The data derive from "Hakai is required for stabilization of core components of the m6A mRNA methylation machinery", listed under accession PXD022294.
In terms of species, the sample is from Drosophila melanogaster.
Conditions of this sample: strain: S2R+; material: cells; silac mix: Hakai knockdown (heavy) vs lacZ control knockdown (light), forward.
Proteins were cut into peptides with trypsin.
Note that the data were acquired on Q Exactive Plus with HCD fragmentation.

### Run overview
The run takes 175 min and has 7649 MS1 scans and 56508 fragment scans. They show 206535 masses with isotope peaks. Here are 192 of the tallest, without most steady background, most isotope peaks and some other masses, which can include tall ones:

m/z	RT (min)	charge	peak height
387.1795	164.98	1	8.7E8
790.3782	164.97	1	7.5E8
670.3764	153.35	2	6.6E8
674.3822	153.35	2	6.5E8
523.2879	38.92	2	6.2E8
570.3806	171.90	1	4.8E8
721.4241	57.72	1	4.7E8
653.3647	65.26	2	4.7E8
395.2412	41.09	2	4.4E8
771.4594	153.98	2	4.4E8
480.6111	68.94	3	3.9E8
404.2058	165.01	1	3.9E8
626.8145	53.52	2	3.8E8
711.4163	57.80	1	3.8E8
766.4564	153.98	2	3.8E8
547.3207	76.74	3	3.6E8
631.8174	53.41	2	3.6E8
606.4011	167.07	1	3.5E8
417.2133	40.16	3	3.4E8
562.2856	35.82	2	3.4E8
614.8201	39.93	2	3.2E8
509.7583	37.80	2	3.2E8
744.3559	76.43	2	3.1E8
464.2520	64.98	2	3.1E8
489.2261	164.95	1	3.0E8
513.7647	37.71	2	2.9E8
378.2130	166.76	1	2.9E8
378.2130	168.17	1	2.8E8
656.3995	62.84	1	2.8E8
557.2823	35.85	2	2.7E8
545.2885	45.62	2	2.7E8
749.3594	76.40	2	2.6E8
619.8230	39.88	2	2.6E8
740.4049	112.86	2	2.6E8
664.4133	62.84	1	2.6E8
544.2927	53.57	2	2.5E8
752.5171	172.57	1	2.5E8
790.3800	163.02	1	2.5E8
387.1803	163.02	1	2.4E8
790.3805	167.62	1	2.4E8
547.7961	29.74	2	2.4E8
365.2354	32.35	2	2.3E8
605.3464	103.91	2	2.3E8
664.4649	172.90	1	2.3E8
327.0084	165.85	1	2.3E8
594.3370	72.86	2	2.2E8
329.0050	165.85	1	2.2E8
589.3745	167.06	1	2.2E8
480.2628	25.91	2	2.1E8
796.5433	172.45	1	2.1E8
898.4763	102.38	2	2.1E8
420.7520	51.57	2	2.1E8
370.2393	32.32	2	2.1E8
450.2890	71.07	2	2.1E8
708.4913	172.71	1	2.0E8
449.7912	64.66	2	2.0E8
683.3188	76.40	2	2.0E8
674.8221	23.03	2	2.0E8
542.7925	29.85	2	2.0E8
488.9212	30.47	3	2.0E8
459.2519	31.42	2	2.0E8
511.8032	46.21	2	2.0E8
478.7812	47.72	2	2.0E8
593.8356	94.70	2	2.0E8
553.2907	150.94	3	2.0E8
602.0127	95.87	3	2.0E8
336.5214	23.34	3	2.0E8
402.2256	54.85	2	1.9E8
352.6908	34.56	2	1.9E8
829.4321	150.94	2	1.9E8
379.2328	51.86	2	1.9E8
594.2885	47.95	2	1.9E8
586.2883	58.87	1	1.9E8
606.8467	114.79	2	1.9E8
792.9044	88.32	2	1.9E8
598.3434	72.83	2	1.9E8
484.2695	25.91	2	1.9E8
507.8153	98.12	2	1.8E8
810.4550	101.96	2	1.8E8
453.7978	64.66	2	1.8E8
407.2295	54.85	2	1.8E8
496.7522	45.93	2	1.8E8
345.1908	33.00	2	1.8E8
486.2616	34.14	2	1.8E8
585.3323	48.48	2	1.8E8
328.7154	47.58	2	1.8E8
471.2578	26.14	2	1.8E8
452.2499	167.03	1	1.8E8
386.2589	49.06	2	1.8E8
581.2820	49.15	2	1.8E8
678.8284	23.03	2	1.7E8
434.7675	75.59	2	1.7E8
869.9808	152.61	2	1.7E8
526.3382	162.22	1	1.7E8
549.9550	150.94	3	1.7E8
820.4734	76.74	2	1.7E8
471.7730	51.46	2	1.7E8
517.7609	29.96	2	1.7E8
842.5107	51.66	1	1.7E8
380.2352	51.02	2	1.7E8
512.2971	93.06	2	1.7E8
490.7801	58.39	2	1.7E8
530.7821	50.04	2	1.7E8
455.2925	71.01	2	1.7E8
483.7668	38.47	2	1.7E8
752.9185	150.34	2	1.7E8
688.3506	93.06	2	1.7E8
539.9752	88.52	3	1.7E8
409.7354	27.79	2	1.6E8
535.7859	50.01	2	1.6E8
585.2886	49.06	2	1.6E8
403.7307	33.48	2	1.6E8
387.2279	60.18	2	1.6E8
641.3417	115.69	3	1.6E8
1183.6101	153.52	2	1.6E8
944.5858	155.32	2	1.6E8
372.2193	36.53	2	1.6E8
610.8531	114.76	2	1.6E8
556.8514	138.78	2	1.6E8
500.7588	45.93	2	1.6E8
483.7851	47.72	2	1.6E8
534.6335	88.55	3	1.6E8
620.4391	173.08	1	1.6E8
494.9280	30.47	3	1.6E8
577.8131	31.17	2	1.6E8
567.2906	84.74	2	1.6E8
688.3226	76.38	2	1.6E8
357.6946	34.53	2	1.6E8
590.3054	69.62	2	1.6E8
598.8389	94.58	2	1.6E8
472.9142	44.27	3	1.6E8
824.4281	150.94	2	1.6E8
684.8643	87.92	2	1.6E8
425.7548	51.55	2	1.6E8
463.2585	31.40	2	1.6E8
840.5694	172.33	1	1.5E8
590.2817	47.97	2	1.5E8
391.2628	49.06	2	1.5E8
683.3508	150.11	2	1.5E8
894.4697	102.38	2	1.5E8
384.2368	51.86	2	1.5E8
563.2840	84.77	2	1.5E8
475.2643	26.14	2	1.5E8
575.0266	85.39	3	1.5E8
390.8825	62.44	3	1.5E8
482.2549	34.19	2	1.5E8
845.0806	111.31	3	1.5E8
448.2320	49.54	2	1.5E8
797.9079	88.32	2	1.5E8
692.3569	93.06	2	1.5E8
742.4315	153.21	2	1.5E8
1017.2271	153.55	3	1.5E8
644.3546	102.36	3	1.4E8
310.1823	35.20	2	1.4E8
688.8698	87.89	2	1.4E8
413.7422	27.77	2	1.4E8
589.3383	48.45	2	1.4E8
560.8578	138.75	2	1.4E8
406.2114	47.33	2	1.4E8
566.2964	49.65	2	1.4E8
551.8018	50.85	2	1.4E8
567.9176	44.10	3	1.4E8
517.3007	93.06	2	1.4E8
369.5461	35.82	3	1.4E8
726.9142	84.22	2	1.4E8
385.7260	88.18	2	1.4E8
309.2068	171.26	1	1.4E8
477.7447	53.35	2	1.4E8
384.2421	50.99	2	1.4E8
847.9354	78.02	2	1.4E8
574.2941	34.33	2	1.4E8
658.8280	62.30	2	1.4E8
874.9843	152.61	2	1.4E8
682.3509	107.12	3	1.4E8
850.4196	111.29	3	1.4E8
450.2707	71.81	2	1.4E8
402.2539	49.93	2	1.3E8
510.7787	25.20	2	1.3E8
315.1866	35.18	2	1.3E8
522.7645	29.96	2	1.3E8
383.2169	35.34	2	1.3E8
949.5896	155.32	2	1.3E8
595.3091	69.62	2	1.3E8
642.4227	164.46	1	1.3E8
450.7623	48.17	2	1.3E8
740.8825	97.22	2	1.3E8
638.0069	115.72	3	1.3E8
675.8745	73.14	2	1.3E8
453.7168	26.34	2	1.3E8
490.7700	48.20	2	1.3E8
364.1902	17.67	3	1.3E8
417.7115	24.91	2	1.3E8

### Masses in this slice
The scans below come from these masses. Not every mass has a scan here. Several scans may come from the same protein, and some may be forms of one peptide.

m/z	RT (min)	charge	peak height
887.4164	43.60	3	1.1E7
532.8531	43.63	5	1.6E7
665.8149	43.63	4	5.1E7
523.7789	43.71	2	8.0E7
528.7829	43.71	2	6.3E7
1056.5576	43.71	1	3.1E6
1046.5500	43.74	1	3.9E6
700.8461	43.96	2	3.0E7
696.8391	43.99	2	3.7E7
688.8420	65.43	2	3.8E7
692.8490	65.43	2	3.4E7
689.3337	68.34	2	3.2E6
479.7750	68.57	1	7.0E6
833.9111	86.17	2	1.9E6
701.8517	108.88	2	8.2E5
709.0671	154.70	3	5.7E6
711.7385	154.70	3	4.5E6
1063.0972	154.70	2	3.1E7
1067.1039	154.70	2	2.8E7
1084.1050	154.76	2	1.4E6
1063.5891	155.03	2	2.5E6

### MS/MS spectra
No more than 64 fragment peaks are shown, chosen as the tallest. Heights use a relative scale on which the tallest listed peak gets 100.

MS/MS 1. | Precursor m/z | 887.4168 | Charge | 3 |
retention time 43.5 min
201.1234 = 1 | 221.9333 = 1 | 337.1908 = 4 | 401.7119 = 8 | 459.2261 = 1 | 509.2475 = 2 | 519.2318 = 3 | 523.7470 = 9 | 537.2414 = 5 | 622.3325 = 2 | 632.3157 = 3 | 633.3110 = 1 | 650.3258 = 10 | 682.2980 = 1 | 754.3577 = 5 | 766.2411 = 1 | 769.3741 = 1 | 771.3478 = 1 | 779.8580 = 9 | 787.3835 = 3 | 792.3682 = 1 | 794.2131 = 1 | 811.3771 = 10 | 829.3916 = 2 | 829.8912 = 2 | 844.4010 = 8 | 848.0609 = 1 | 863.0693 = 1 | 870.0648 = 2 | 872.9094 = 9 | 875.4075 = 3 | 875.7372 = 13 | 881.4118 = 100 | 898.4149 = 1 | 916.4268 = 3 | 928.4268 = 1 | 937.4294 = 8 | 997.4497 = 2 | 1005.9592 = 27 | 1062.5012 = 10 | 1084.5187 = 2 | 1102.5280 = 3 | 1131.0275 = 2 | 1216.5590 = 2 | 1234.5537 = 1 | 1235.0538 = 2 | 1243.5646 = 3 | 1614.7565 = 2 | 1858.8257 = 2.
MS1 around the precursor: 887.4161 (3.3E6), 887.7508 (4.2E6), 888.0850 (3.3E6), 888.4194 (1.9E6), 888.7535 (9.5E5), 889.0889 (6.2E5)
Fragment annotation: 201.12 [a2], 337.19 [y5^2+], 401.71 [y6^2+], 459.23 [y7^2+], 509.25 [a5], 519.23 [b5-H2O], 523.75 [y8^2+], 537.24 [b5], 622.33 [a6], 632.32 [b6-H2O], 650.33 [b6], 769.37 [b7-H2O], 771.35 [y13-NH3^2+], 779.86 [y13^2+], 787.38 [b7], 792.37 [y20^3+], 811.38 [y21^3+], 829.39 [y14^2+], 829.89 [y14^2+ M+1], 844.40 [y22^3+], 872.91 [y15^2+], 881.41 [prec-H2O^3+], 898.41 [b8-H2O], 916.43 [b8], 928.43 [y16-H2O^2+], 937.43 [y16^2+], 997.45 [y17-NH3^2+], 1005.96 [y17^2+], 1062.50 [y18^2+], 1084.52 [b10-H2O], 1102.53 [b10], 1131.03 [y19^2+], 1216.56 [y21^2+], 1234.55 [b22-H2O^2+], 1235.05 [b22-NH3^2+], 1243.56 [b22^2+], 1614.76 [b15], 1858.83 [b17]
Putative IDs:
1. EVGNHLHESVPVSNDEDENRVER [0.99]
Source protein: serine--tRNA ligase (SerRS, Q9VQL1)

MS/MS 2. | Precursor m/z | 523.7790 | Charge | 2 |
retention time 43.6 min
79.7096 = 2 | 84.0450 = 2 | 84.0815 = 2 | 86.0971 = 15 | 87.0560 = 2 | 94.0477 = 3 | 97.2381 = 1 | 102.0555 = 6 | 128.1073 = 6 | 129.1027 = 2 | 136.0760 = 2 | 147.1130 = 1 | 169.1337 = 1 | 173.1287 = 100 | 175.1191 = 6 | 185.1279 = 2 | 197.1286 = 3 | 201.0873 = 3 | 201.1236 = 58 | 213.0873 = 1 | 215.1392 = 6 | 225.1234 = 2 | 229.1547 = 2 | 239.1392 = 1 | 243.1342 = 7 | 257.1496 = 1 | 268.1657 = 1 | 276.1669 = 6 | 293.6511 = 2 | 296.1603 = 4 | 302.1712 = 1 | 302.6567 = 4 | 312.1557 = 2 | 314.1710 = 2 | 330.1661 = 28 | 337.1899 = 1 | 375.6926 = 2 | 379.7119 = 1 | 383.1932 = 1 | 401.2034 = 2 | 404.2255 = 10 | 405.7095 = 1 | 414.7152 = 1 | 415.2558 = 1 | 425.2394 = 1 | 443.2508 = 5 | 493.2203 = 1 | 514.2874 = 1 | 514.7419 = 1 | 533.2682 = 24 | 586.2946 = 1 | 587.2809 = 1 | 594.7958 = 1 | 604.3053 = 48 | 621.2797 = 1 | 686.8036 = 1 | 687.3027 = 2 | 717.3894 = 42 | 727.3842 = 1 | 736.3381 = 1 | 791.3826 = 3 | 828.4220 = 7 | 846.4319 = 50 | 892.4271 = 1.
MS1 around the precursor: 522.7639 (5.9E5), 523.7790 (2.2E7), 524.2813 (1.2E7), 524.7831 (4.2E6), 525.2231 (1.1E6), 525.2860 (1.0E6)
Fragment annotation: 84.05 [imm E-H2O], 86.10 [imm L/I], 102.06 [imm E], 173.13 [a2], 175.12 [y1], 185.13 [int(LA)], 201.09 [int(AE)], 201.12 [b2], 215.14 [int(LE-CO)], 225.12 [int(LE-H2O)], 243.13 [int(LE)], 276.17 [y2], 293.65 [y5-H2O^2+], 296.16 [int(ELA-H2O)], 302.17 [a3], 302.66 [y5^2+], 312.16 [b3-H2O], 314.17 [int(ELA)], 330.17 [b3], 404.23 [y3], 414.72 [y7-H2O^2+], 415.26 [a4], 425.24 [b4-H2O], 443.25 [b4], 514.29 [b5], 533.27 [y4], 586.29 [y5-H2O], 587.28 [y5-NH3], 604.31 [y5], 717.39 [y6], 828.42 [y7-H2O], 846.43 [y7]
Putative IDs:
1. SLELAEQTR [0.99]
Source protein: serine--tRNA ligase (SerRS, Q9VQL1)

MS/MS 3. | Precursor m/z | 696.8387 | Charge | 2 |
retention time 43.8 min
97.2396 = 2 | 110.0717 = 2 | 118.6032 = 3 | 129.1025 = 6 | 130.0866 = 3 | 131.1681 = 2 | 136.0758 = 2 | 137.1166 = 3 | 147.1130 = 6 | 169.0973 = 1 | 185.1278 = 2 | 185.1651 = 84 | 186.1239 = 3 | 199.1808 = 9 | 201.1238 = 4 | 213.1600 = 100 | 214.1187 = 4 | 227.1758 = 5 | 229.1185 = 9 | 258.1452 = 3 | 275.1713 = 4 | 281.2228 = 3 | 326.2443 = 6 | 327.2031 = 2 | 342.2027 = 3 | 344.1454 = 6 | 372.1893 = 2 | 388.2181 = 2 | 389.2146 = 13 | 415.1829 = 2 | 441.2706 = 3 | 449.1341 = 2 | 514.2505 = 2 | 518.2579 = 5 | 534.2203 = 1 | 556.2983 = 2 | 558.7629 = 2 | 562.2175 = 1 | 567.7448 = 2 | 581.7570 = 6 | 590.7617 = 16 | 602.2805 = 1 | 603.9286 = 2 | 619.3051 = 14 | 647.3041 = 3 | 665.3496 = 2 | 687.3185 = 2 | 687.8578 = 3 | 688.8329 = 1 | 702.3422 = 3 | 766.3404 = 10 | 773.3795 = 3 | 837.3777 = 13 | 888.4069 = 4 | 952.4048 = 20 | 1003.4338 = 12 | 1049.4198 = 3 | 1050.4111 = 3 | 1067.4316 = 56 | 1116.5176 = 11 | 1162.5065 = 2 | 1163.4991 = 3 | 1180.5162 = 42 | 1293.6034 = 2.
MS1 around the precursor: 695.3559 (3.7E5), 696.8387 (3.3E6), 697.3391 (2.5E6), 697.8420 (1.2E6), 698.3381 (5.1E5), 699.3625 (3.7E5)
Fragment annotation: 129.10 [y1-H2O], 130.09 [y1-NH3], 147.11 [y1], 185.17 [a2], 199.18 [int(LI-CO)], 201.12 [int(ID-CO)], 213.16 [b2], 227.18 [int(LI)], 229.12 [int(ID)], 258.15 [y2-NH3], 275.17 [y2], 326.24 [b3], 342.20 [int(LID)], 344.15 [int(IDD)], 372.19 [y3-NH3], 389.21 [y3], 415.18 [int(IDDA)], 441.27 [b4], 449.13 [int(DDAM[Oxidation])], 518.26 [y4], 534.22 [y9^2+], 556.30 [b5], 558.76 [y10-CH4SO^2+], 581.76 [y10-H2O^2+], 590.76 [y10^2+], 602.28 [y5-NH3], 619.31 [y5], 647.30 [y11^2+], 702.34 [y6-CH4SO], 766.34 [y6], 773.38 [y7-CH4SO], 837.38 [y7], 888.41 [y8-CH4SO], 952.40 [y8], 1003.43 [y9-CH4SO], 1049.42 [y9-H2O], 1050.41 [y9-NH3], 1067.43 [y9], 1116.52 [y10-CH4SO], 1162.51 [y10-H2O], 1163.50 [y10-NH3], 1180.52 [y10], 1293.60 [y11]
Putative IDs:
1. VLIDDAM[Oxidation]TENQK [0.99]
Source protein: serine--tRNA ligase (SerRS, Q9VQL1)

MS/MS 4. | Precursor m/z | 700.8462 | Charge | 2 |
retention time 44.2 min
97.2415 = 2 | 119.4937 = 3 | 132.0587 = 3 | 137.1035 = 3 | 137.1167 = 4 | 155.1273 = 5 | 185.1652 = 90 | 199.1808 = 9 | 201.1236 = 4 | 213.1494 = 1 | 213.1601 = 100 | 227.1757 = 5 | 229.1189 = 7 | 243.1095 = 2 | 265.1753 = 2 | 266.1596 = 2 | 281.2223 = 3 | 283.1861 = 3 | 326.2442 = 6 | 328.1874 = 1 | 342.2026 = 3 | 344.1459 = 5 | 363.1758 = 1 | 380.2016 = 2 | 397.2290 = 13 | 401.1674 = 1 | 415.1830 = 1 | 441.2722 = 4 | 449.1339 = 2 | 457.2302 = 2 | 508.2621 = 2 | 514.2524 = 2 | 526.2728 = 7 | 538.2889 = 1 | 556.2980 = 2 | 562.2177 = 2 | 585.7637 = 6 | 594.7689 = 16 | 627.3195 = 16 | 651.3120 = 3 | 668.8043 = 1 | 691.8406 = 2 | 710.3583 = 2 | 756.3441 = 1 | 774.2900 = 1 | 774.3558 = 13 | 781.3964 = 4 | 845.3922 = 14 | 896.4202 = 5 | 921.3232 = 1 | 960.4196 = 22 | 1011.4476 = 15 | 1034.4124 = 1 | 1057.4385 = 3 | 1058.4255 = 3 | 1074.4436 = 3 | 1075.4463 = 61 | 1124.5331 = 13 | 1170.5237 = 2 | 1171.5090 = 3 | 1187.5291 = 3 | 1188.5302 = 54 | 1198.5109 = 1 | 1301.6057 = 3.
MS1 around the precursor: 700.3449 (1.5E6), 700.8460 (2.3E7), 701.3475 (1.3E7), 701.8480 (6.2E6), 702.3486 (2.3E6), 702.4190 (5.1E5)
Compared with scan 3, this peptide measures about 8.01 Da heavier. Shared peaks include scan 3's b2, b3, b4 and b5. Moved by the same mass: that scan's y1 to 155.13, y2 to 283.19, y3 to 397.23, y4 to 526.27, y5 to 627.32.
Fragment annotation: 137.12 [y1-H2O], 155.13 [y1], 185.17 [a2], 199.18 [int(LI-CO)], 201.12 [int(ID-CO)], 213.16 [b2], 227.18 [int(LI)], 229.12 [int(ID)], 243.11 [int(NQ)], 265.18 [y2-H2O], 266.16 [y2-NH3], 283.19 [y2], 326.24 [b3], 342.20 [int(LID)], 344.15 [int(IDD)], 380.20 [y3-NH3], 397.23 [y3], 415.18 [int(IDDA)], 441.27 [b4], 449.13 [int(DDAM[Oxidation])], 457.23 [int(LIDD)], 508.26 [y4-H2O], 526.27 [y4], 538.29 [b5-H2O], 556.30 [b5], 585.76 [y10-H2O^2+], 594.77 [y10^2+], 627.32 [y5], 651.31 [y11^2+], 691.84 [prec-H2O^2+], 710.36 [y6-CH4SO], 756.34 [y6-H2O], 781.40 [y7-CH4SO], 845.39 [y7], 896.42 [y8-CH4SO], 960.42 [y8], 1011.45 [y9-CH4SO], 1057.44 [y9-H2O], 1058.43 [y9-NH3], 1075.45 [y9], 1124.53 [y10-CH4SO], 1170.52 [y10-H2O], 1171.51 [y10-NH3], 1188.53 [y10], 1301.61 [y11]
Putative IDs:
1. VLIDDAM[Oxidation]TENQK[Label:13C(6)15N(2)] [0.99]
Source protein: serine--tRNA ligase (SerRS, Q9VQL1)

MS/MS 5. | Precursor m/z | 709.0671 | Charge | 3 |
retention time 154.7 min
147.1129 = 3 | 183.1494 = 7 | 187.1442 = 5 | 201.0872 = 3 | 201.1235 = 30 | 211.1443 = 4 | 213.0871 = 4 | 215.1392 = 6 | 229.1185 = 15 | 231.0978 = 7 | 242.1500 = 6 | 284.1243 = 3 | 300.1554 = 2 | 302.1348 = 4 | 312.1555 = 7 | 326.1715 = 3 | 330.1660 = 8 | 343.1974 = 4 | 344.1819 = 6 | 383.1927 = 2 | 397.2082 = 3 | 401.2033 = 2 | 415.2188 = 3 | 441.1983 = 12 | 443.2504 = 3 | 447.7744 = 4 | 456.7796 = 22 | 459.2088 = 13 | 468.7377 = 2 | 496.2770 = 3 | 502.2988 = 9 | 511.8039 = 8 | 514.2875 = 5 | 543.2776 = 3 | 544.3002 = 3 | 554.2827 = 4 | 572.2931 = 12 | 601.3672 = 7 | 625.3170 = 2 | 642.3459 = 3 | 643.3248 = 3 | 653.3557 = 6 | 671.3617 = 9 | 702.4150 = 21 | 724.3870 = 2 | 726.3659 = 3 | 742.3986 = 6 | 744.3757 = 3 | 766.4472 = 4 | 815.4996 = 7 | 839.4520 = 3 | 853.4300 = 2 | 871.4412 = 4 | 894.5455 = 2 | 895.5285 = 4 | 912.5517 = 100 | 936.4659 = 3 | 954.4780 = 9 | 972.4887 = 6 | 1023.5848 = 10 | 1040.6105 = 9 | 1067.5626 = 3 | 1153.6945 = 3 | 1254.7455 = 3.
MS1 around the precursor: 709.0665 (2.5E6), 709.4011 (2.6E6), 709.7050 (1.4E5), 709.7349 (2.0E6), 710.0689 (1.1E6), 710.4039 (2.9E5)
Fragment annotation: 147.11 [y1], 183.15 [int(PL-CO)], 187.14 [int(LT-CO)], 201.09 [int(AE)], 201.12 [a2], 211.14 [int(PL)], 213.09 [int(TE-H2O)], 215.14 [int(LT)], 229.12 [b2], 231.10 [int(TE)], 242.15 [int(LQ)], 284.12 [int(AET-H2O)], 300.16 [int(VAE)], 302.13 [int(AET)], 312.16 [b3-H2O], 326.17 [int(LTE-H2O)], 330.17 [b3], 343.20 [y6-NH3^2+], 344.18 [int(LTE)], 401.20 [int(VAET)], 415.22 [int(AETL)], 441.20 [b4-H2O], 443.25 [int(TEIV)], 447.77 [y8-H2O^2+], 456.78 [y8^2+], 459.21 [b4], 502.30 [y4], 511.80 [y9-H2O^2+], 544.30 [a5], 554.28 [b5-H2O], 572.29 [b5], 601.37 [y5], 653.36 [b6-H2O], 671.36 [b6], 702.42 [y6], 724.39 [b7-H2O], 742.40 [b7], 815.50 [y7], 853.43 [b8-H2O], 871.44 [b8], 894.55 [y8-H2O], 895.53 [y8-NH3], 912.55 [y8], 954.48 [b9-H2O], 972.49 [b9], 1023.58 [y9-NH3], 1040.61 [y9], 1067.56 [b10-H2O], 1153.69 [y10], 1254.75 [y11]
Putative IDs:
1. DLTEIVAETLQPLTVNQIK [0.99]
Source protein: serine--tRNA ligase (SerRS, Q9VQL1)

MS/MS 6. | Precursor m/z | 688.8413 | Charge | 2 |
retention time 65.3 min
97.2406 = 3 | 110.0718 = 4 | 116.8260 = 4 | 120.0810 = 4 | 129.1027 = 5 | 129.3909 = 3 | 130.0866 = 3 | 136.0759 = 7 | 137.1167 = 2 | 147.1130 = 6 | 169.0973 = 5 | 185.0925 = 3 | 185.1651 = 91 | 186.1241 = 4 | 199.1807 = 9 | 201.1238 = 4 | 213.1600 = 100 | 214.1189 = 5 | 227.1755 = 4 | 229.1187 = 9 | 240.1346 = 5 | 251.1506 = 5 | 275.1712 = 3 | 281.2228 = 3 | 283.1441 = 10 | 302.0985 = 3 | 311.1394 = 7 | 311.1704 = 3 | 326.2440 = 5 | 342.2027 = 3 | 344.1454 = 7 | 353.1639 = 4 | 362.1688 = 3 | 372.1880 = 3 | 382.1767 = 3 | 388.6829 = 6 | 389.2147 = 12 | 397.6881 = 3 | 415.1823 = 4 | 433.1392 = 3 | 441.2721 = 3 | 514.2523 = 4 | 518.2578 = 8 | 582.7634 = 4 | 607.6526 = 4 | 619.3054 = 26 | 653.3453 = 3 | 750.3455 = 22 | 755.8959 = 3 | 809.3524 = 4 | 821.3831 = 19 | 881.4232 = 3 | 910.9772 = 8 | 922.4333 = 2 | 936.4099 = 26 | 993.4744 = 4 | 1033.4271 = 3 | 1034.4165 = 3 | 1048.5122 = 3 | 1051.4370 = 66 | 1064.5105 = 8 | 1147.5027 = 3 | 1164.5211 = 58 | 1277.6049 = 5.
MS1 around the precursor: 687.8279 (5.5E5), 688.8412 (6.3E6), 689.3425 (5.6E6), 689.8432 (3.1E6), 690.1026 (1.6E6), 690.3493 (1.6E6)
Compared with scan 3, the neutral mass is about 15.99 Da lighter. Shared peaks include scan 3's b2, b3, b4, y1, y2, y3, y4 and y5. Shifted by that mass: that scan's y6 to 750.35, y7 to 821.38, y8 to 936.41, y9 to 1051.44, y10 to 1164.52.
Fragment annotation: 129.10 [y1-H2O], 130.09 [y1-NH3], 147.11 [y1], 185.17 [a2], 199.18 [int(LI-CO)], 201.12 [int(ID-CO)], 213.16 [b2], 227.18 [int(LI)], 229.12 [int(ID)], 275.17 [y2], 302.10 [int(DDA)], 326.24 [b3], 342.20 [int(LID)], 344.15 [int(IDD)], 372.19 [y3-NH3], 389.21 [y3], 415.18 [int(IDDA)], 433.14 [int(DDAM)], 441.27 [b4], 518.26 [y4], 582.76 [y10^2+], 619.31 [y5], 750.35 [y6], 821.38 [y7], 936.41 [y8], 1033.43 [y9-H2O], 1034.42 [y9-NH3], 1051.44 [y9], 1147.50 [y10-NH3], 1164.52 [y10], 1277.60 [y11]
Putative IDs:
1. VLIDDAMTENQK [0.99]
Source protein: serine--tRNA ligase (SerRS, Q9VQL1)

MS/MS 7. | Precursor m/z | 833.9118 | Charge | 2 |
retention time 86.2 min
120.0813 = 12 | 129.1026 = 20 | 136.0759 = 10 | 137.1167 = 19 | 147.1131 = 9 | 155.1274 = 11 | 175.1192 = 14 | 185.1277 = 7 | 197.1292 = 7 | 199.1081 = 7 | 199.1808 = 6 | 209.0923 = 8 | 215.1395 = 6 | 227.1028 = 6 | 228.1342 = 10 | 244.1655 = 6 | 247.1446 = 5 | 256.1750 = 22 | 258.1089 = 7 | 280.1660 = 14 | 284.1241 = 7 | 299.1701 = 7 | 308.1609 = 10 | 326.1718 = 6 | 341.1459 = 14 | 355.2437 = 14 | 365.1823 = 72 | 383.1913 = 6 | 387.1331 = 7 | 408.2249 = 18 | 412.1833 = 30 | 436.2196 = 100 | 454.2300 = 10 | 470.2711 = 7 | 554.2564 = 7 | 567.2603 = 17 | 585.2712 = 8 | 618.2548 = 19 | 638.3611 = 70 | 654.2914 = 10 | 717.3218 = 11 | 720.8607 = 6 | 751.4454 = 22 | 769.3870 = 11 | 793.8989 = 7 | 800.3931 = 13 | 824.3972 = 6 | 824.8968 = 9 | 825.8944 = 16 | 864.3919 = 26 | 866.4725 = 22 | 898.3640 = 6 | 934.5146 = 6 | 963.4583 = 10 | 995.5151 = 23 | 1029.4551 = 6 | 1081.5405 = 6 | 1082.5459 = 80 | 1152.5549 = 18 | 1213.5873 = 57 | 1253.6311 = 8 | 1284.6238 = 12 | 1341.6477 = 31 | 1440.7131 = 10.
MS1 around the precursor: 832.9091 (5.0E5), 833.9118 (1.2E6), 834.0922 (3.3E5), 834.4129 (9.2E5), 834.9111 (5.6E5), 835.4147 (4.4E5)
Fragment annotation: 137.12 [y1-H2O], 155.13 [y1], 197.13 [int(PV)], 199.11 [a2], 209.09 [b2-H2O], 227.10 [b2], 228.13 [int(VGA)], 256.18 [y2], 284.12 [int(PAD)], 308.16 [b3-H2O], 326.17 [b3], 355.24 [y3], 365.18 [b4-H2O], 383.19 [b4], 436.22 [b5-H2O], 454.23 [b5], 470.27 [y4], 567.26 [b6-H2O], 585.27 [b6], 638.36 [y6], 654.29 [b7-H2O], 720.86 [y14^2+], 751.45 [y7], 769.39 [y15^2+], 824.90 [prec-H2O^2+], 866.47 [y8], 898.36 [b9-H2O], 995.52 [y9], 1029.46 [b10], 1082.55 [y10], 1213.59 [y11], 1284.62 [y12], 1341.65 [y13], 1440.71 [y14]
Putative IDs:
1. EPVGAMSEDLPADVTK[Label:13C(6)15N(2)] [0.99]
Source protein: serine--tRNA ligase (SerRS, Q9VQL1)

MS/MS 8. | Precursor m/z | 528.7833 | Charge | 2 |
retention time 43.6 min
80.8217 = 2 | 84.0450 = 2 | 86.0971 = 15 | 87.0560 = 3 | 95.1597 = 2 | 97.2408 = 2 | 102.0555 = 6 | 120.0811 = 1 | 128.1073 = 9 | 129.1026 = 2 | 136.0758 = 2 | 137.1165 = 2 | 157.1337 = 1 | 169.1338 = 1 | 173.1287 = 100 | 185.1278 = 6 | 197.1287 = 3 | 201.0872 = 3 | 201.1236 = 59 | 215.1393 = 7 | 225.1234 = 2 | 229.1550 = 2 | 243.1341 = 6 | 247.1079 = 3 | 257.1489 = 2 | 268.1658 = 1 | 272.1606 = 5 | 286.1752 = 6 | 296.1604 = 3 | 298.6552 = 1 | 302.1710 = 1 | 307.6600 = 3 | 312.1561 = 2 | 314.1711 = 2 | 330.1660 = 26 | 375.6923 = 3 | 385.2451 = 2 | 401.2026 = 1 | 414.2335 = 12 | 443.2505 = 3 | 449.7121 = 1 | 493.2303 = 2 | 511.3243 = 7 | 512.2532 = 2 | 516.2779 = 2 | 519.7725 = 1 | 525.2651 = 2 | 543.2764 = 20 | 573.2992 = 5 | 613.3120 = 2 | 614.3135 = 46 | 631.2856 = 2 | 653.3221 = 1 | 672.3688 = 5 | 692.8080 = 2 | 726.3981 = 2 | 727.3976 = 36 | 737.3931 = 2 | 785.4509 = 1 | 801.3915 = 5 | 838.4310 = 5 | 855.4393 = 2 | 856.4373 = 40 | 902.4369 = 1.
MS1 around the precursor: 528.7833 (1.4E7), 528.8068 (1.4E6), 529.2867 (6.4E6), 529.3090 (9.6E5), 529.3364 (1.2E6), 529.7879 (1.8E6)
Relative to scan 2, this peptide measures about 10.01 Da heavier. The peaks in common include scan 2's b2, b3 and b4. Shifted by that mass: that scan's y1 to 185.13, y2 to 286.18, y3 to 414.23, y4 to 543.28, y5 to 614.31.
Fragment annotation: 84.05 [imm E-H2O], 86.10 [imm L/I], 102.06 [imm E], 173.13 [a2], 185.13 [y1], 201.09 [int(AE)], 201.12 [b2], 215.14 [int(LE-CO)], 225.12 [int(LE-H2O)], 243.13 [int(LE)], 268.17 [y2-H2O], 286.18 [y2], 296.16 [int(ELA-H2O)], 298.66 [y5-H2O^2+], 302.17 [a3], 307.66 [y5^2+], 312.16 [b3-H2O], 314.17 [int(ELA)], 330.17 [b3], 414.23 [y3], 443.25 [b4], 519.77 [prec-H2O^2+], 525.27 [y4-H2O], 543.28 [y4], 614.31 [y5], 727.40 [y6], 838.43 [y7-H2O], 856.44 [y7]
Putative IDs:
1. SLELAEQTR[Label:13C(6)15N(4)] [0.99]
Source protein: serine--tRNA ligase (SerRS, Q9VQL1)

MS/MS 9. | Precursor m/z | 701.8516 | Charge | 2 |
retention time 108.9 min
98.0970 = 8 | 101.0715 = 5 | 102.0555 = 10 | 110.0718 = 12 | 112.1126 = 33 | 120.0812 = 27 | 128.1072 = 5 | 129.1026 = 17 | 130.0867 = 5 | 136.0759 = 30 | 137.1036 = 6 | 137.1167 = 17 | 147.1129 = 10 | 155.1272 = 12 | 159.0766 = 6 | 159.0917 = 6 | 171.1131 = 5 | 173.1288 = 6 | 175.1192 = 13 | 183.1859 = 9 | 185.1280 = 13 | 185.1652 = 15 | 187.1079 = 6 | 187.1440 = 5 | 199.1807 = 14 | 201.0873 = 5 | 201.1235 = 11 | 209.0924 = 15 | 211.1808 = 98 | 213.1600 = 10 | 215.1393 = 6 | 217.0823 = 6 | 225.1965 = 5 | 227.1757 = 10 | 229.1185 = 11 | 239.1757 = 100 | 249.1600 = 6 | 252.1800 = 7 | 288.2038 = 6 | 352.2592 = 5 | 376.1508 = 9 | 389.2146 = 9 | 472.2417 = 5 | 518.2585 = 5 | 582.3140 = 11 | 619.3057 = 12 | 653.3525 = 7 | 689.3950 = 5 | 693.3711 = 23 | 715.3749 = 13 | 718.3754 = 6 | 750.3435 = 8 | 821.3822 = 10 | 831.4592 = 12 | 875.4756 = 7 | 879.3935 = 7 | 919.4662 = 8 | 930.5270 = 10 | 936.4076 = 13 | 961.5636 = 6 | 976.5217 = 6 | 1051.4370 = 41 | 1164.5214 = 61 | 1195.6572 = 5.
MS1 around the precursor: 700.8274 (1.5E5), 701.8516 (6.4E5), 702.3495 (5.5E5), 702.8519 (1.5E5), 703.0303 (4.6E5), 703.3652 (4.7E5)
Relative to scan 6, this peptide measures about 26.02 Da heavier. Recurring here: scan 6's y3, y4, y5, y6, y7, y8, y9 and y10. Moved by the same mass: scan 6's b2 to 239.18, b3 to 352.26.
Fragment annotation: 98.10 [a1], 101.07 [imm Q], 102.06 [imm E], 129.10 [y1-H2O], 130.09 [y1-NH3], 147.11 [y1], 199.18 [int(LI-CO)], 201.12 [int(ID-CO)], 211.18 [a2], 227.18 [int(LI)], 229.12 [int(ID)], 239.18 [b2], 352.26 [b3], 389.21 [y3], 518.26 [y4], 582.31 [b5], 619.31 [y5], 653.35 [b6], 750.34 [y6], 821.38 [y7], 936.41 [y8], 1051.44 [y9], 1164.52 [y10]
Putative IDs:
1. [Delta:H(2)C(2)]-VLIDDAMTENQK [0.80]
Source protein: serine--tRNA ligase (SerRS, Q9VQL1), if the peptide is right

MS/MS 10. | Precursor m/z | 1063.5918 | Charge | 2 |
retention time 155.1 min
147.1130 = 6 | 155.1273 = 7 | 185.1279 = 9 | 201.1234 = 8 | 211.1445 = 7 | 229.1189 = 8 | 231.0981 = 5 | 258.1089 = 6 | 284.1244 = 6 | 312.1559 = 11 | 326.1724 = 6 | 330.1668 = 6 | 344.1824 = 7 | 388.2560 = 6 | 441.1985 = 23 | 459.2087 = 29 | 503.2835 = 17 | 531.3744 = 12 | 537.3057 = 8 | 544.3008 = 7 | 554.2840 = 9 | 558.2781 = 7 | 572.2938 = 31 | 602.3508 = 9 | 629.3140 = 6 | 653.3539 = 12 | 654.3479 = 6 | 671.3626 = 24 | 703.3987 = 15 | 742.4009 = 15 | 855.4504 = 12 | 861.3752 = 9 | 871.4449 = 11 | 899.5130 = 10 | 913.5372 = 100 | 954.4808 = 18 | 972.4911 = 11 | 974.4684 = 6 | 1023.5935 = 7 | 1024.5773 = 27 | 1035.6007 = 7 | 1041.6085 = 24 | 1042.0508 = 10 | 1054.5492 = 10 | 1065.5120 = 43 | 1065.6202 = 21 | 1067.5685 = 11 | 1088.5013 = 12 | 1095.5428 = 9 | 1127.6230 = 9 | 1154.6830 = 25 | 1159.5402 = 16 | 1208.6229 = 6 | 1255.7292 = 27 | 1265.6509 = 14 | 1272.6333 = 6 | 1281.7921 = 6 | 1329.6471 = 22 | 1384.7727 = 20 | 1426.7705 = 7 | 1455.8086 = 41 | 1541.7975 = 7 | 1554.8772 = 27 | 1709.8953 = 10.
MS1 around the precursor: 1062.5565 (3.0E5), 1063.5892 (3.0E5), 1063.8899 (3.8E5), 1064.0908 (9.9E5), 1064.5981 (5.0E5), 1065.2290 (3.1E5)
Compared with scan 5, this peptide measures about 0.99 Da heavier. Shared peaks include scan 5's b3, b4, b5, b6, b7, b8, b9 and y1. Shifted by that mass: scan 5's y4 to 503.28, y5 to 602.35, y6 to 703.40, y8 to 913.54, y10 to 1154.68.
Fragment annotation: 147.11 [y1], 201.12 [a2], 211.14 [int(PL)], 229.12 [b2], 231.10 [int(TE)], 312.16 [b3-H2O], 326.17 [int(LTE-H2O)], 330.17 [b3], 344.18 [int(LTE)], 388.26 [y3], 441.20 [b4-H2O], 459.21 [b4], 503.28 [y4], 544.30 [a5], 554.28 [b5-H2O], 572.29 [b5], 602.35 [y5], 653.35 [b6-H2O], 654.35 [int(PLTVN[Deamidated]Q)], 671.36 [b6], 703.40 [y6], 742.40 [b7], 871.44 [b8], 913.54 [y8], 954.48 [b9-H2O], 972.49 [b9], 1023.59 [y9-H2O], 1024.58 [y9-NH3], 1067.57 [b10-H2O], 1154.68 [y10], 1255.73 [y11], 1384.77 [y12], 1455.81 [y13], 1554.88 [y14]
Putative IDs:
1. DLTEIVAETLQPLTVN[Deamidated]QIK [0.85]
Source protein: serine--tRNA ligase (SerRS, Q9VQL1)

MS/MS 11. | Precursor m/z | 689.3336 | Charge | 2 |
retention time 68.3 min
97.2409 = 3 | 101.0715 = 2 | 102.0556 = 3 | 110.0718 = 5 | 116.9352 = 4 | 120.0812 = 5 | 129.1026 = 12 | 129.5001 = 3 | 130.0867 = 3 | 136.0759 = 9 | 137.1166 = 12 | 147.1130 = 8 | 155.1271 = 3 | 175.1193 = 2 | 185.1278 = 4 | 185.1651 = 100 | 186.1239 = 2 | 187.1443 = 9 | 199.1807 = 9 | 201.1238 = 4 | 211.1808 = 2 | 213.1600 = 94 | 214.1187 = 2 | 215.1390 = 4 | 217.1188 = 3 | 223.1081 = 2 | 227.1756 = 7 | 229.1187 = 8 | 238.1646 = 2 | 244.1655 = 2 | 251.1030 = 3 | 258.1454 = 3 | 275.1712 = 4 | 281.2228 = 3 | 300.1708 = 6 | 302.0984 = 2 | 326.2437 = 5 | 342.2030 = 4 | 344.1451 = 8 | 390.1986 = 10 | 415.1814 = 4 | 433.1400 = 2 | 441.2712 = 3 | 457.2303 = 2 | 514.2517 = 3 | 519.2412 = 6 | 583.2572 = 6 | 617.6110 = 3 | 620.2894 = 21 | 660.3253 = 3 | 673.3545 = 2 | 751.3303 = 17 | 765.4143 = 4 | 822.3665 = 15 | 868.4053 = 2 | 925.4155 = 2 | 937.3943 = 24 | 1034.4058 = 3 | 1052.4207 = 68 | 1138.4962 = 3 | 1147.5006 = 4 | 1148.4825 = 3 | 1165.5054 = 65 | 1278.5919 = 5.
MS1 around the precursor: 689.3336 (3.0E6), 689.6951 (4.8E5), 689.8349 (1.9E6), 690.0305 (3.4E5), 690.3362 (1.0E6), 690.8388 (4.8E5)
Compared with scan 6, this peptide measures about 0.98 Da heavier. Recurring here: that scan's b2, b3, b4, y1 and y2. Shifted by that mass: scan 6's y3 to 390.20, y4 to 519.24, y5 to 620.29, y6 to 751.33, y7 to 822.37.
Fragment annotation: 101.07 [imm Q], 102.06 [imm E], 129.10 [y1-H2O], 130.09 [y1-NH3], 147.11 [y1], 185.17 [a2], 199.18 [int(LI-CO)], 201.12 [int(ID-CO)], 213.16 [b2], 227.18 [int(LI)], 229.12 [int(ID)], 258.15 [y2-NH3], 275.17 [y2], 302.10 [int(DDA)], 326.24 [b3], 342.20 [int(LID)], 344.15 [int(IDD)], 390.20 [y3], 415.18 [int(IDDA)], 433.14 [int(DDAM)], 441.27 [b4], 457.23 [int(LIDD)], 519.24 [y4], 583.26 [y10^2+], 620.29 [y5], 751.33 [y6], 822.37 [y7], 937.39 [y8], 1034.41 [y9-H2O], 1052.42 [y9], 1147.50 [y10-H2O], 1148.48 [y10-NH3], 1165.51 [y10], 1278.59 [y11]
Putative IDs:
1. VLIDDAMTEN[Deamidated]QK [0.80]
2. VLIDDAMTENQ[Deamidated]K [0.15]
These differ only in where the modification sits.
Source protein: serine--tRNA ligase (SerRS, Q9VQL1)

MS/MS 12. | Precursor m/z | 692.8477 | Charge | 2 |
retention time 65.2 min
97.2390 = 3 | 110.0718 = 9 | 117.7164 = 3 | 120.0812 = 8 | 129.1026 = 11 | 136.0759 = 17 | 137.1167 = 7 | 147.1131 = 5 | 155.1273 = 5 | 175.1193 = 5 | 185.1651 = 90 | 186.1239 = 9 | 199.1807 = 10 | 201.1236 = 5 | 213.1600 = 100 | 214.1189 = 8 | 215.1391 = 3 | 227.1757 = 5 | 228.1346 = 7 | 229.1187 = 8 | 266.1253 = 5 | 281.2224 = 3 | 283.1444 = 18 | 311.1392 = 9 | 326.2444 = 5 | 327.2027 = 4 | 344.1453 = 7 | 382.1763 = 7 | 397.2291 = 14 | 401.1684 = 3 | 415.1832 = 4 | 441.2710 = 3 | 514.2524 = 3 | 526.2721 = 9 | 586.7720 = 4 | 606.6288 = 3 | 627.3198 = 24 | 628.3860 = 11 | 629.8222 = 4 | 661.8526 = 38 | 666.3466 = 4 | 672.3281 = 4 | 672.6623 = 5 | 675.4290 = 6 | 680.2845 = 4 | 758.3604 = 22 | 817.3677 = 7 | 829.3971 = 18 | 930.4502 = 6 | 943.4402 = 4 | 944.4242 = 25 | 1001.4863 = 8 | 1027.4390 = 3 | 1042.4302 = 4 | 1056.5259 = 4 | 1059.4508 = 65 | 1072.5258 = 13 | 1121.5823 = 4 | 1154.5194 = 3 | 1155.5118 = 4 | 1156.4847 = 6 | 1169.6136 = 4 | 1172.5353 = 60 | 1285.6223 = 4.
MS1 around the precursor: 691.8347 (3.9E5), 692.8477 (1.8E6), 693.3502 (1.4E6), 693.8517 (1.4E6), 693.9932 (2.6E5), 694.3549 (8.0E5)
Compared with scan 6, this peptide measures about 8.01 Da heavier. Shared peaks include scan 6's b2, b3 and b4. Shifted by that mass: that scan's y1 to 155.13, y3 to 397.23, y4 to 526.27, y5 to 627.32, y7 to 829.40.
Fragment annotation: 137.12 [y1-H2O], 155.13 [y1], 185.17 [a2], 199.18 [int(LI-CO)], 201.12 [int(ID-CO)], 213.16 [b2], 227.18 [int(LI)], 229.12 [int(ID)], 326.24 [b3], 344.15 [int(IDD)], 397.23 [y3], 415.18 [int(IDDA)], 441.27 [b4], 526.27 [y4], 586.77 [y10^2+], 627.32 [y5], 829.40 [y7], 944.42 [y8], 1042.43 [y9-NH3], 1059.45 [y9], 1154.52 [y10-H2O], 1155.51 [y10-NH3], 1172.54 [y10], 1285.62 [y11]
Putative IDs:
1. VLIDDAMTENQK[Label:13C(6)15N(2)] [0.99]
Source protein: serine--tRNA ligase (SerRS, Q9VQL1)

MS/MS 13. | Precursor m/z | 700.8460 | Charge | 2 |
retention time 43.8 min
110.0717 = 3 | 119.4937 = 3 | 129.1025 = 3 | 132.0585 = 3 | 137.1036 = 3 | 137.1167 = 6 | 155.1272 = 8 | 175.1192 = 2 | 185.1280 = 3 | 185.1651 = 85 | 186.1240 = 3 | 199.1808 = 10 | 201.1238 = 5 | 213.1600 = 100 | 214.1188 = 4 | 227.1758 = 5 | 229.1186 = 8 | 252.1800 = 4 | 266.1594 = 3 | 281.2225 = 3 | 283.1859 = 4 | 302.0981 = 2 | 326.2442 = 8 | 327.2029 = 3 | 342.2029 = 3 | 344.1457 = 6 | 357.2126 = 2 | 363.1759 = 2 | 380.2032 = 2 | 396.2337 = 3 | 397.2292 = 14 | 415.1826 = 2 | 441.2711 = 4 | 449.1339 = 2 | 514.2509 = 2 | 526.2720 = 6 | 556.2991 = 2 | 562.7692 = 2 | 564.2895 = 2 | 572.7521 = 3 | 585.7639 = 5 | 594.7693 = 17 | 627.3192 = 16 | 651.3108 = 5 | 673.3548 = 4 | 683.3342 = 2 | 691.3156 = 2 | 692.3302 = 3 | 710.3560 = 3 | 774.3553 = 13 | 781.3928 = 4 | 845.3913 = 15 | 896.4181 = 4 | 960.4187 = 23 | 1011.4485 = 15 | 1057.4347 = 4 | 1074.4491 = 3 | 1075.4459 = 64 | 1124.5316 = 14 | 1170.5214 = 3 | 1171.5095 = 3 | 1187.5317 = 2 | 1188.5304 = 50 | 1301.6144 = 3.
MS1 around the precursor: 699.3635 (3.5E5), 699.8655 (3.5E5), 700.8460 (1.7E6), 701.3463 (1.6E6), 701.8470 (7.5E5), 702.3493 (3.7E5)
Same precursor as scan 4 and at about the same time. Recurring here: that scan's y5, y7, y8, y9, y10, y10^2+, y11 and y11^2+.
Fragment annotation: 137.12 [y1-H2O], 155.13 [y1], 185.17 [a2], 199.18 [int(LI-CO)], 201.12 [int(ID-CO)], 213.16 [b2], 227.18 [int(LI)], 229.12 [int(ID)], 266.16 [y2-NH3], 283.19 [y2], 302.10 [int(DDA)], 326.24 [b3], 342.20 [int(LID)], 344.15 [int(IDD)], 380.20 [y3-NH3], 397.23 [y3], 415.18 [int(IDDA)], 441.27 [b4], 449.13 [int(DDAM[Oxidation])], 526.27 [y4], 556.30 [b5], 562.77 [y10-CH4SO^2+], 585.76 [y10-H2O^2+], 594.77 [y10^2+], 627.32 [y5], 651.31 [y11^2+], 692.33 [prec-NH3^2+], 710.36 [y6-CH4SO], 781.39 [y7-CH4SO], 845.39 [y7], 896.42 [y8-CH4SO], 960.42 [y8], 1011.45 [y9-CH4SO], 1057.43 [y9-H2O], 1075.45 [y9], 1124.53 [y10-CH4SO], 1170.52 [y10-H2O], 1171.51 [y10-NH3], 1188.53 [y10], 1301.61 [y11]
Putative IDs:
1. VLIDDAM[Oxidation]TENQK[Label:13C(6)15N(2)] [0.99]
Source protein: serine--tRNA ligase (SerRS, Q9VQL1)

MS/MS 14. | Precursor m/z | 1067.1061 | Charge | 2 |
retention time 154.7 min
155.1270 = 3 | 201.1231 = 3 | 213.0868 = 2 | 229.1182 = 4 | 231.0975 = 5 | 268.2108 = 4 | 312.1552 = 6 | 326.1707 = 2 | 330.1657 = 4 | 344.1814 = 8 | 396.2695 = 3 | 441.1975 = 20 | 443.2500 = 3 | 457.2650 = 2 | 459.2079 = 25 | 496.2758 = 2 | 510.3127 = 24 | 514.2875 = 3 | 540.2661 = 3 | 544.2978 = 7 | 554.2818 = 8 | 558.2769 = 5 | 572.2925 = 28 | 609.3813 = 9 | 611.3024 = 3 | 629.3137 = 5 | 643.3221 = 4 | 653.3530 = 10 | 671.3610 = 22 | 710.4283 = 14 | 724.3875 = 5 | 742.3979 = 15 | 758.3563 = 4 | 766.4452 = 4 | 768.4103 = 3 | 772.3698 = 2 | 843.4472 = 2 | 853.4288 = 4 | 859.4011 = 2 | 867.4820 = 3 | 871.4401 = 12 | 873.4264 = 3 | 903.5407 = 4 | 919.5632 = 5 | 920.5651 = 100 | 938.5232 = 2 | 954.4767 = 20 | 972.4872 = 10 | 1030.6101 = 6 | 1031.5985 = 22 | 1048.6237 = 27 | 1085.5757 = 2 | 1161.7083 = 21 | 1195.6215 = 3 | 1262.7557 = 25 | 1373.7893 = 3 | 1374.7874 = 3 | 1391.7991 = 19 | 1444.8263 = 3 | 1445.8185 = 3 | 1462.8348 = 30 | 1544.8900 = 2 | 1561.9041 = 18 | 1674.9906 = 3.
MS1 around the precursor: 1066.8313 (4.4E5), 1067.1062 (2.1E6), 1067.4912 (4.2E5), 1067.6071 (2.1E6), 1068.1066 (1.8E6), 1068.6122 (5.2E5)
Relative to scan 5, the neutral mass is about 8.02 Da heavier. The peaks in common include that scan's b2, b3, b4, b5, b6, b7, b8 and b9. Shifted by that mass: scan 5's y1 to 155.13, y4 to 510.31, y5 to 609.38, y6 to 710.43, y8 to 920.57.
Fragment annotation: 155.13 [y1], 201.12 [a2], 213.09 [int(TE-H2O)], 229.12 [b2], 231.10 [int(TE)], 268.21 [y2], 312.16 [b3-H2O], 326.17 [int(LTE-H2O)], 330.17 [b3], 344.18 [int(LTE)], 396.27 [y3], 441.20 [b4-H2O], 443.25 [int(TEIV)], 457.27 [int(LTEI)], 459.21 [b4], 510.31 [y4], 544.30 [a5], 554.28 [b5-H2O], 572.29 [b5], 609.38 [y5], 653.35 [b6-H2O], 671.36 [b6], 710.43 [y6], 724.39 [b7-H2O], 742.40 [b7], 843.45 [a8], 853.43 [b8-H2O], 871.44 [b8], 903.54 [y8-NH3], 920.57 [y8], 954.48 [b9-H2O], 972.49 [b9], 1030.61 [y9-H2O], 1031.60 [y9-NH3], 1048.62 [y9], 1085.58 [b10], 1161.71 [y10], 1195.62 [b11-H2O], 1262.76 [y11], 1373.79 [y12-H2O], 1374.79 [y12-H2O M+1], 1391.80 [y12], 1444.83 [y13-H2O], 1445.82 [y13-NH3], 1462.83 [y13], 1544.89 [y14-NH3], 1561.90 [y14], 1674.99 [y15]
Putative IDs:
1. DLTEIVAETLQPLTVNQIK[Label:13C(6)15N(2)] [0.99]
Source protein: serine--tRNA ligase (SerRS, Q9VQL1)

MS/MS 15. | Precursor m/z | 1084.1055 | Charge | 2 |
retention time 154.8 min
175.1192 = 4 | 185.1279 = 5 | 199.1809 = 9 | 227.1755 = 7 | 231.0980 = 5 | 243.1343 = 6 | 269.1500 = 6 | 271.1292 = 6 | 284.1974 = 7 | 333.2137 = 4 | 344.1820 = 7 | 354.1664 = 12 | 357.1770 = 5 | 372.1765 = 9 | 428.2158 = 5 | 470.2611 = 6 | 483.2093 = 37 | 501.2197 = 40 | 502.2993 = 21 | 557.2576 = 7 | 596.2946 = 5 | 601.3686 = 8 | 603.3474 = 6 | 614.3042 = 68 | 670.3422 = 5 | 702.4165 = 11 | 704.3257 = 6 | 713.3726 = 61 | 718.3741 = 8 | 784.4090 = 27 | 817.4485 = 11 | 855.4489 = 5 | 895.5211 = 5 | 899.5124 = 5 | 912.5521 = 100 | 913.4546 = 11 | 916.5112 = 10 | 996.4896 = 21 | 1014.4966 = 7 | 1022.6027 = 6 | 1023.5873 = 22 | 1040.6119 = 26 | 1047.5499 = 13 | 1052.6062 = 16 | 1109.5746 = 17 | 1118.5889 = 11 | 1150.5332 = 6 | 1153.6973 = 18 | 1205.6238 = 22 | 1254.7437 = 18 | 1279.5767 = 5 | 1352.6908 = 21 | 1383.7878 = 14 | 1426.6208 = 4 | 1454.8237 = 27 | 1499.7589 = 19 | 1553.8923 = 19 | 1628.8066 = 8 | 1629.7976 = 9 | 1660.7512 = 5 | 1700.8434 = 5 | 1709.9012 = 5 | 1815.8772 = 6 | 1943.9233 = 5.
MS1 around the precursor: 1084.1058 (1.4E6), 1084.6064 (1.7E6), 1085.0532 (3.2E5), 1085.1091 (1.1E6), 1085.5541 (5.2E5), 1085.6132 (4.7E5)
Relative to scan 5, this peptide measures about 42.02 Da heavier. Shared peaks include that scan's y4, y5, y6, y8, y9, y10 and y11. Shifted by that mass: scan 5's b2 to 271.13, b3 to 372.18, b4 to 501.22, b5 to 614.30, b6 to 713.37.
Fragment annotation: 231.10 [int(TE)], 243.13 [a2], 271.13 [b2], 284.20 [int(IVA)], 344.18 [a3], 354.17 [b3-H2O], 372.18 [b3], 483.21 [b4-H2O], 501.22 [b4], 502.30 [y4], 596.29 [b5-H2O], 601.37 [y5], 614.30 [b5], 702.42 [y6], 713.37 [b6], 784.41 [b7], 895.52 [y8-NH3], 912.55 [y8], 913.45 [b8], 996.49 [b9-H2O], 1014.50 [b9], 1022.60 [y9-H2O], 1023.59 [y9-NH3], 1040.61 [y9], 1109.57 [b10-H2O], 1153.70 [y10], 1254.74 [y11], 1352.69 [b12], 1383.79 [y12], 1454.82 [y13], 1553.89 [y14]
Putative IDs:
1. [Acetyl]-DLTEIVAETLQPLTVNQIK [0.90]
Source protein: serine--tRNA ligase (SerRS, Q9VQL1)

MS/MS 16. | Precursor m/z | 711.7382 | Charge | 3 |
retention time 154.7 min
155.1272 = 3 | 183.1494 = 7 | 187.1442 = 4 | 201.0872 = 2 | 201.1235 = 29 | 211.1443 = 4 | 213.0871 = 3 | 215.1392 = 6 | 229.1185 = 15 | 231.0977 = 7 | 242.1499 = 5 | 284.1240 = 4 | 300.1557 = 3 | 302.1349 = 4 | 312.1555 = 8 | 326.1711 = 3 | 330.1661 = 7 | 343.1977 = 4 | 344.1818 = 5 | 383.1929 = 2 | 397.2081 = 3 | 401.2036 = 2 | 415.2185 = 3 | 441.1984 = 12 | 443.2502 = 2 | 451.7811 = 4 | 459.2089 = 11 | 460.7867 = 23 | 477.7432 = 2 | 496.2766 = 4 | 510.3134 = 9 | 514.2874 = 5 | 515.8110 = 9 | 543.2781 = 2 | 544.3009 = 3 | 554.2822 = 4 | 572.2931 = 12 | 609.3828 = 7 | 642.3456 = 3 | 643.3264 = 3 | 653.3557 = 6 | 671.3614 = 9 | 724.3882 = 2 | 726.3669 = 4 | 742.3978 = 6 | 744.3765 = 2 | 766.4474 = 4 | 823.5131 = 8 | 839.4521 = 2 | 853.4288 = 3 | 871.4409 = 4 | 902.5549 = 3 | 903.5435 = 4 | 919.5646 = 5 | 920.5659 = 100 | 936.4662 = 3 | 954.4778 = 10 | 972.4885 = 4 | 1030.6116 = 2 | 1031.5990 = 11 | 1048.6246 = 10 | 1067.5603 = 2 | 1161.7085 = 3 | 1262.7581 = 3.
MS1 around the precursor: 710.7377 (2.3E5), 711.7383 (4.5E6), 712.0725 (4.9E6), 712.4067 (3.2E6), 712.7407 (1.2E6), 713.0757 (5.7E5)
Same neutral mass as scan 14, in a different charge state and at about the same time. Shared peaks include that scan's b9, y1, y4, y5, y8, y9, y10 and y11.
Fragment annotation: 155.13 [y1], 183.15 [int(PL-CO)], 187.14 [int(LT-CO)], 201.09 [int(AE)], 201.12 [a2], 211.14 [int(PL)], 213.09 [int(TE-H2O)], 215.14 [int(LT)], 229.12 [b2], 231.10 [int(TE)], 242.15 [int(LQ)], 284.12 [int(AET-H2O)], 300.16 [int(VAE)], 302.13 [int(AET)], 312.16 [b3-H2O], 326.17 [int(LTE-H2O)], 330.17 [b3], 343.20 [int(TLQ)], 344.18 [int(LTE)], 401.20 [int(VAET)], 415.22 [int(AETL)], 441.20 [b4-H2O], 443.25 [int(TEIV)], 451.78 [y8-H2O^2+], 459.21 [b4], 460.79 [y8^2+], 510.31 [y4], 515.81 [y9-H2O^2+], 544.30 [a5], 554.28 [b5-H2O], 572.29 [b5], 609.38 [y5], 653.36 [b6-H2O], 671.36 [b6], 724.39 [b7-H2O], 742.40 [b7], 823.51 [y7], 853.43 [b8-H2O], 871.44 [b8], 902.55 [y8-H2O], 903.54 [y8-NH3], 920.57 [y8], 954.48 [b9-H2O], 972.49 [b9], 1030.61 [y9-H2O], 1031.60 [y9-NH3], 1048.62 [y9], 1067.56 [b10-H2O], 1161.71 [y10], 1262.76 [y11]
Putative IDs:
1. DLTEIVAETLQPLTVNQIK[Label:13C(6)15N(2)] [0.99]
Source protein: serine--tRNA ligase (SerRS, Q9VQL1)

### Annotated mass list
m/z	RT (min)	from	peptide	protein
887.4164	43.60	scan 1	EVGNHLHESVPVSNDEDENRVER	SerRS
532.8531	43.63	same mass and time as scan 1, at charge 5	EVGNHLHESVPVSNDEDENRVER	SerRS
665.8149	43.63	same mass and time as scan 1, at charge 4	EVGNHLHESVPVSNDEDENRVER	SerRS
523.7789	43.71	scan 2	SLELAEQTR	SerRS
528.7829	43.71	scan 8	SLELAEQTR[Label:13C(6)15N(4)]	SerRS
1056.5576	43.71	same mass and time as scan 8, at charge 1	SLELAEQTR[Label:13C(6)15N(4)]	SerRS
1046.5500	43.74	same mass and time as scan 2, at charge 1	SLELAEQTR	SerRS
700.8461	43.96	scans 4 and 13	VLIDDAM[Oxidation]TENQK[Label:13C(6)15N(2)]	SerRS
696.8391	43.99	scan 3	VLIDDAM[Oxidation]TENQK	SerRS
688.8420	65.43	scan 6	VLIDDAMTENQK	SerRS
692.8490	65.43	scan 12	VLIDDAMTENQK[Label:13C(6)15N(2)]	SerRS
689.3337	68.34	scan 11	VLIDDAMTEN[Deamidated]QK (site uncertain)	SerRS
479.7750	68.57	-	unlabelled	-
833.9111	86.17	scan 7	EPVGAMSEDLPADVTK[Label:13C(6)15N(2)]	SerRS
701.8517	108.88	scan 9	[Delta:H(2)C(2)]-VLIDDAMTENQK (uncertain)	SerRS, if the peptide is right
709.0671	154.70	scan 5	DLTEIVAETLQPLTVNQIK	SerRS
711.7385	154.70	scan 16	DLTEIVAETLQPLTVNQIK[Label:13C(6)15N(2)]	SerRS
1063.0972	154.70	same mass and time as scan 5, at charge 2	DLTEIVAETLQPLTVNQIK	SerRS
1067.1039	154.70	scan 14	DLTEIVAETLQPLTVNQIK[Label:13C(6)15N(2)]	SerRS
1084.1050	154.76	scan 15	[Acetyl]-DLTEIVAETLQPLTVNQIK	SerRS
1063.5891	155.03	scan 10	DLTEIVAETLQPLTVN[Deamidated]QIK	SerRS

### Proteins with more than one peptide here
- Scans 1, 2, 3, 4, 5, 6, 7, 8, 10, 11, 12, 13, 14, 15 and 16: 5 peptides of serine--tRNA ligase (SerRS, Q9VQL1). These scans cover residues 72-106, 110-130 and 136-158 of its 501 residues. Scan 9 may belong here too.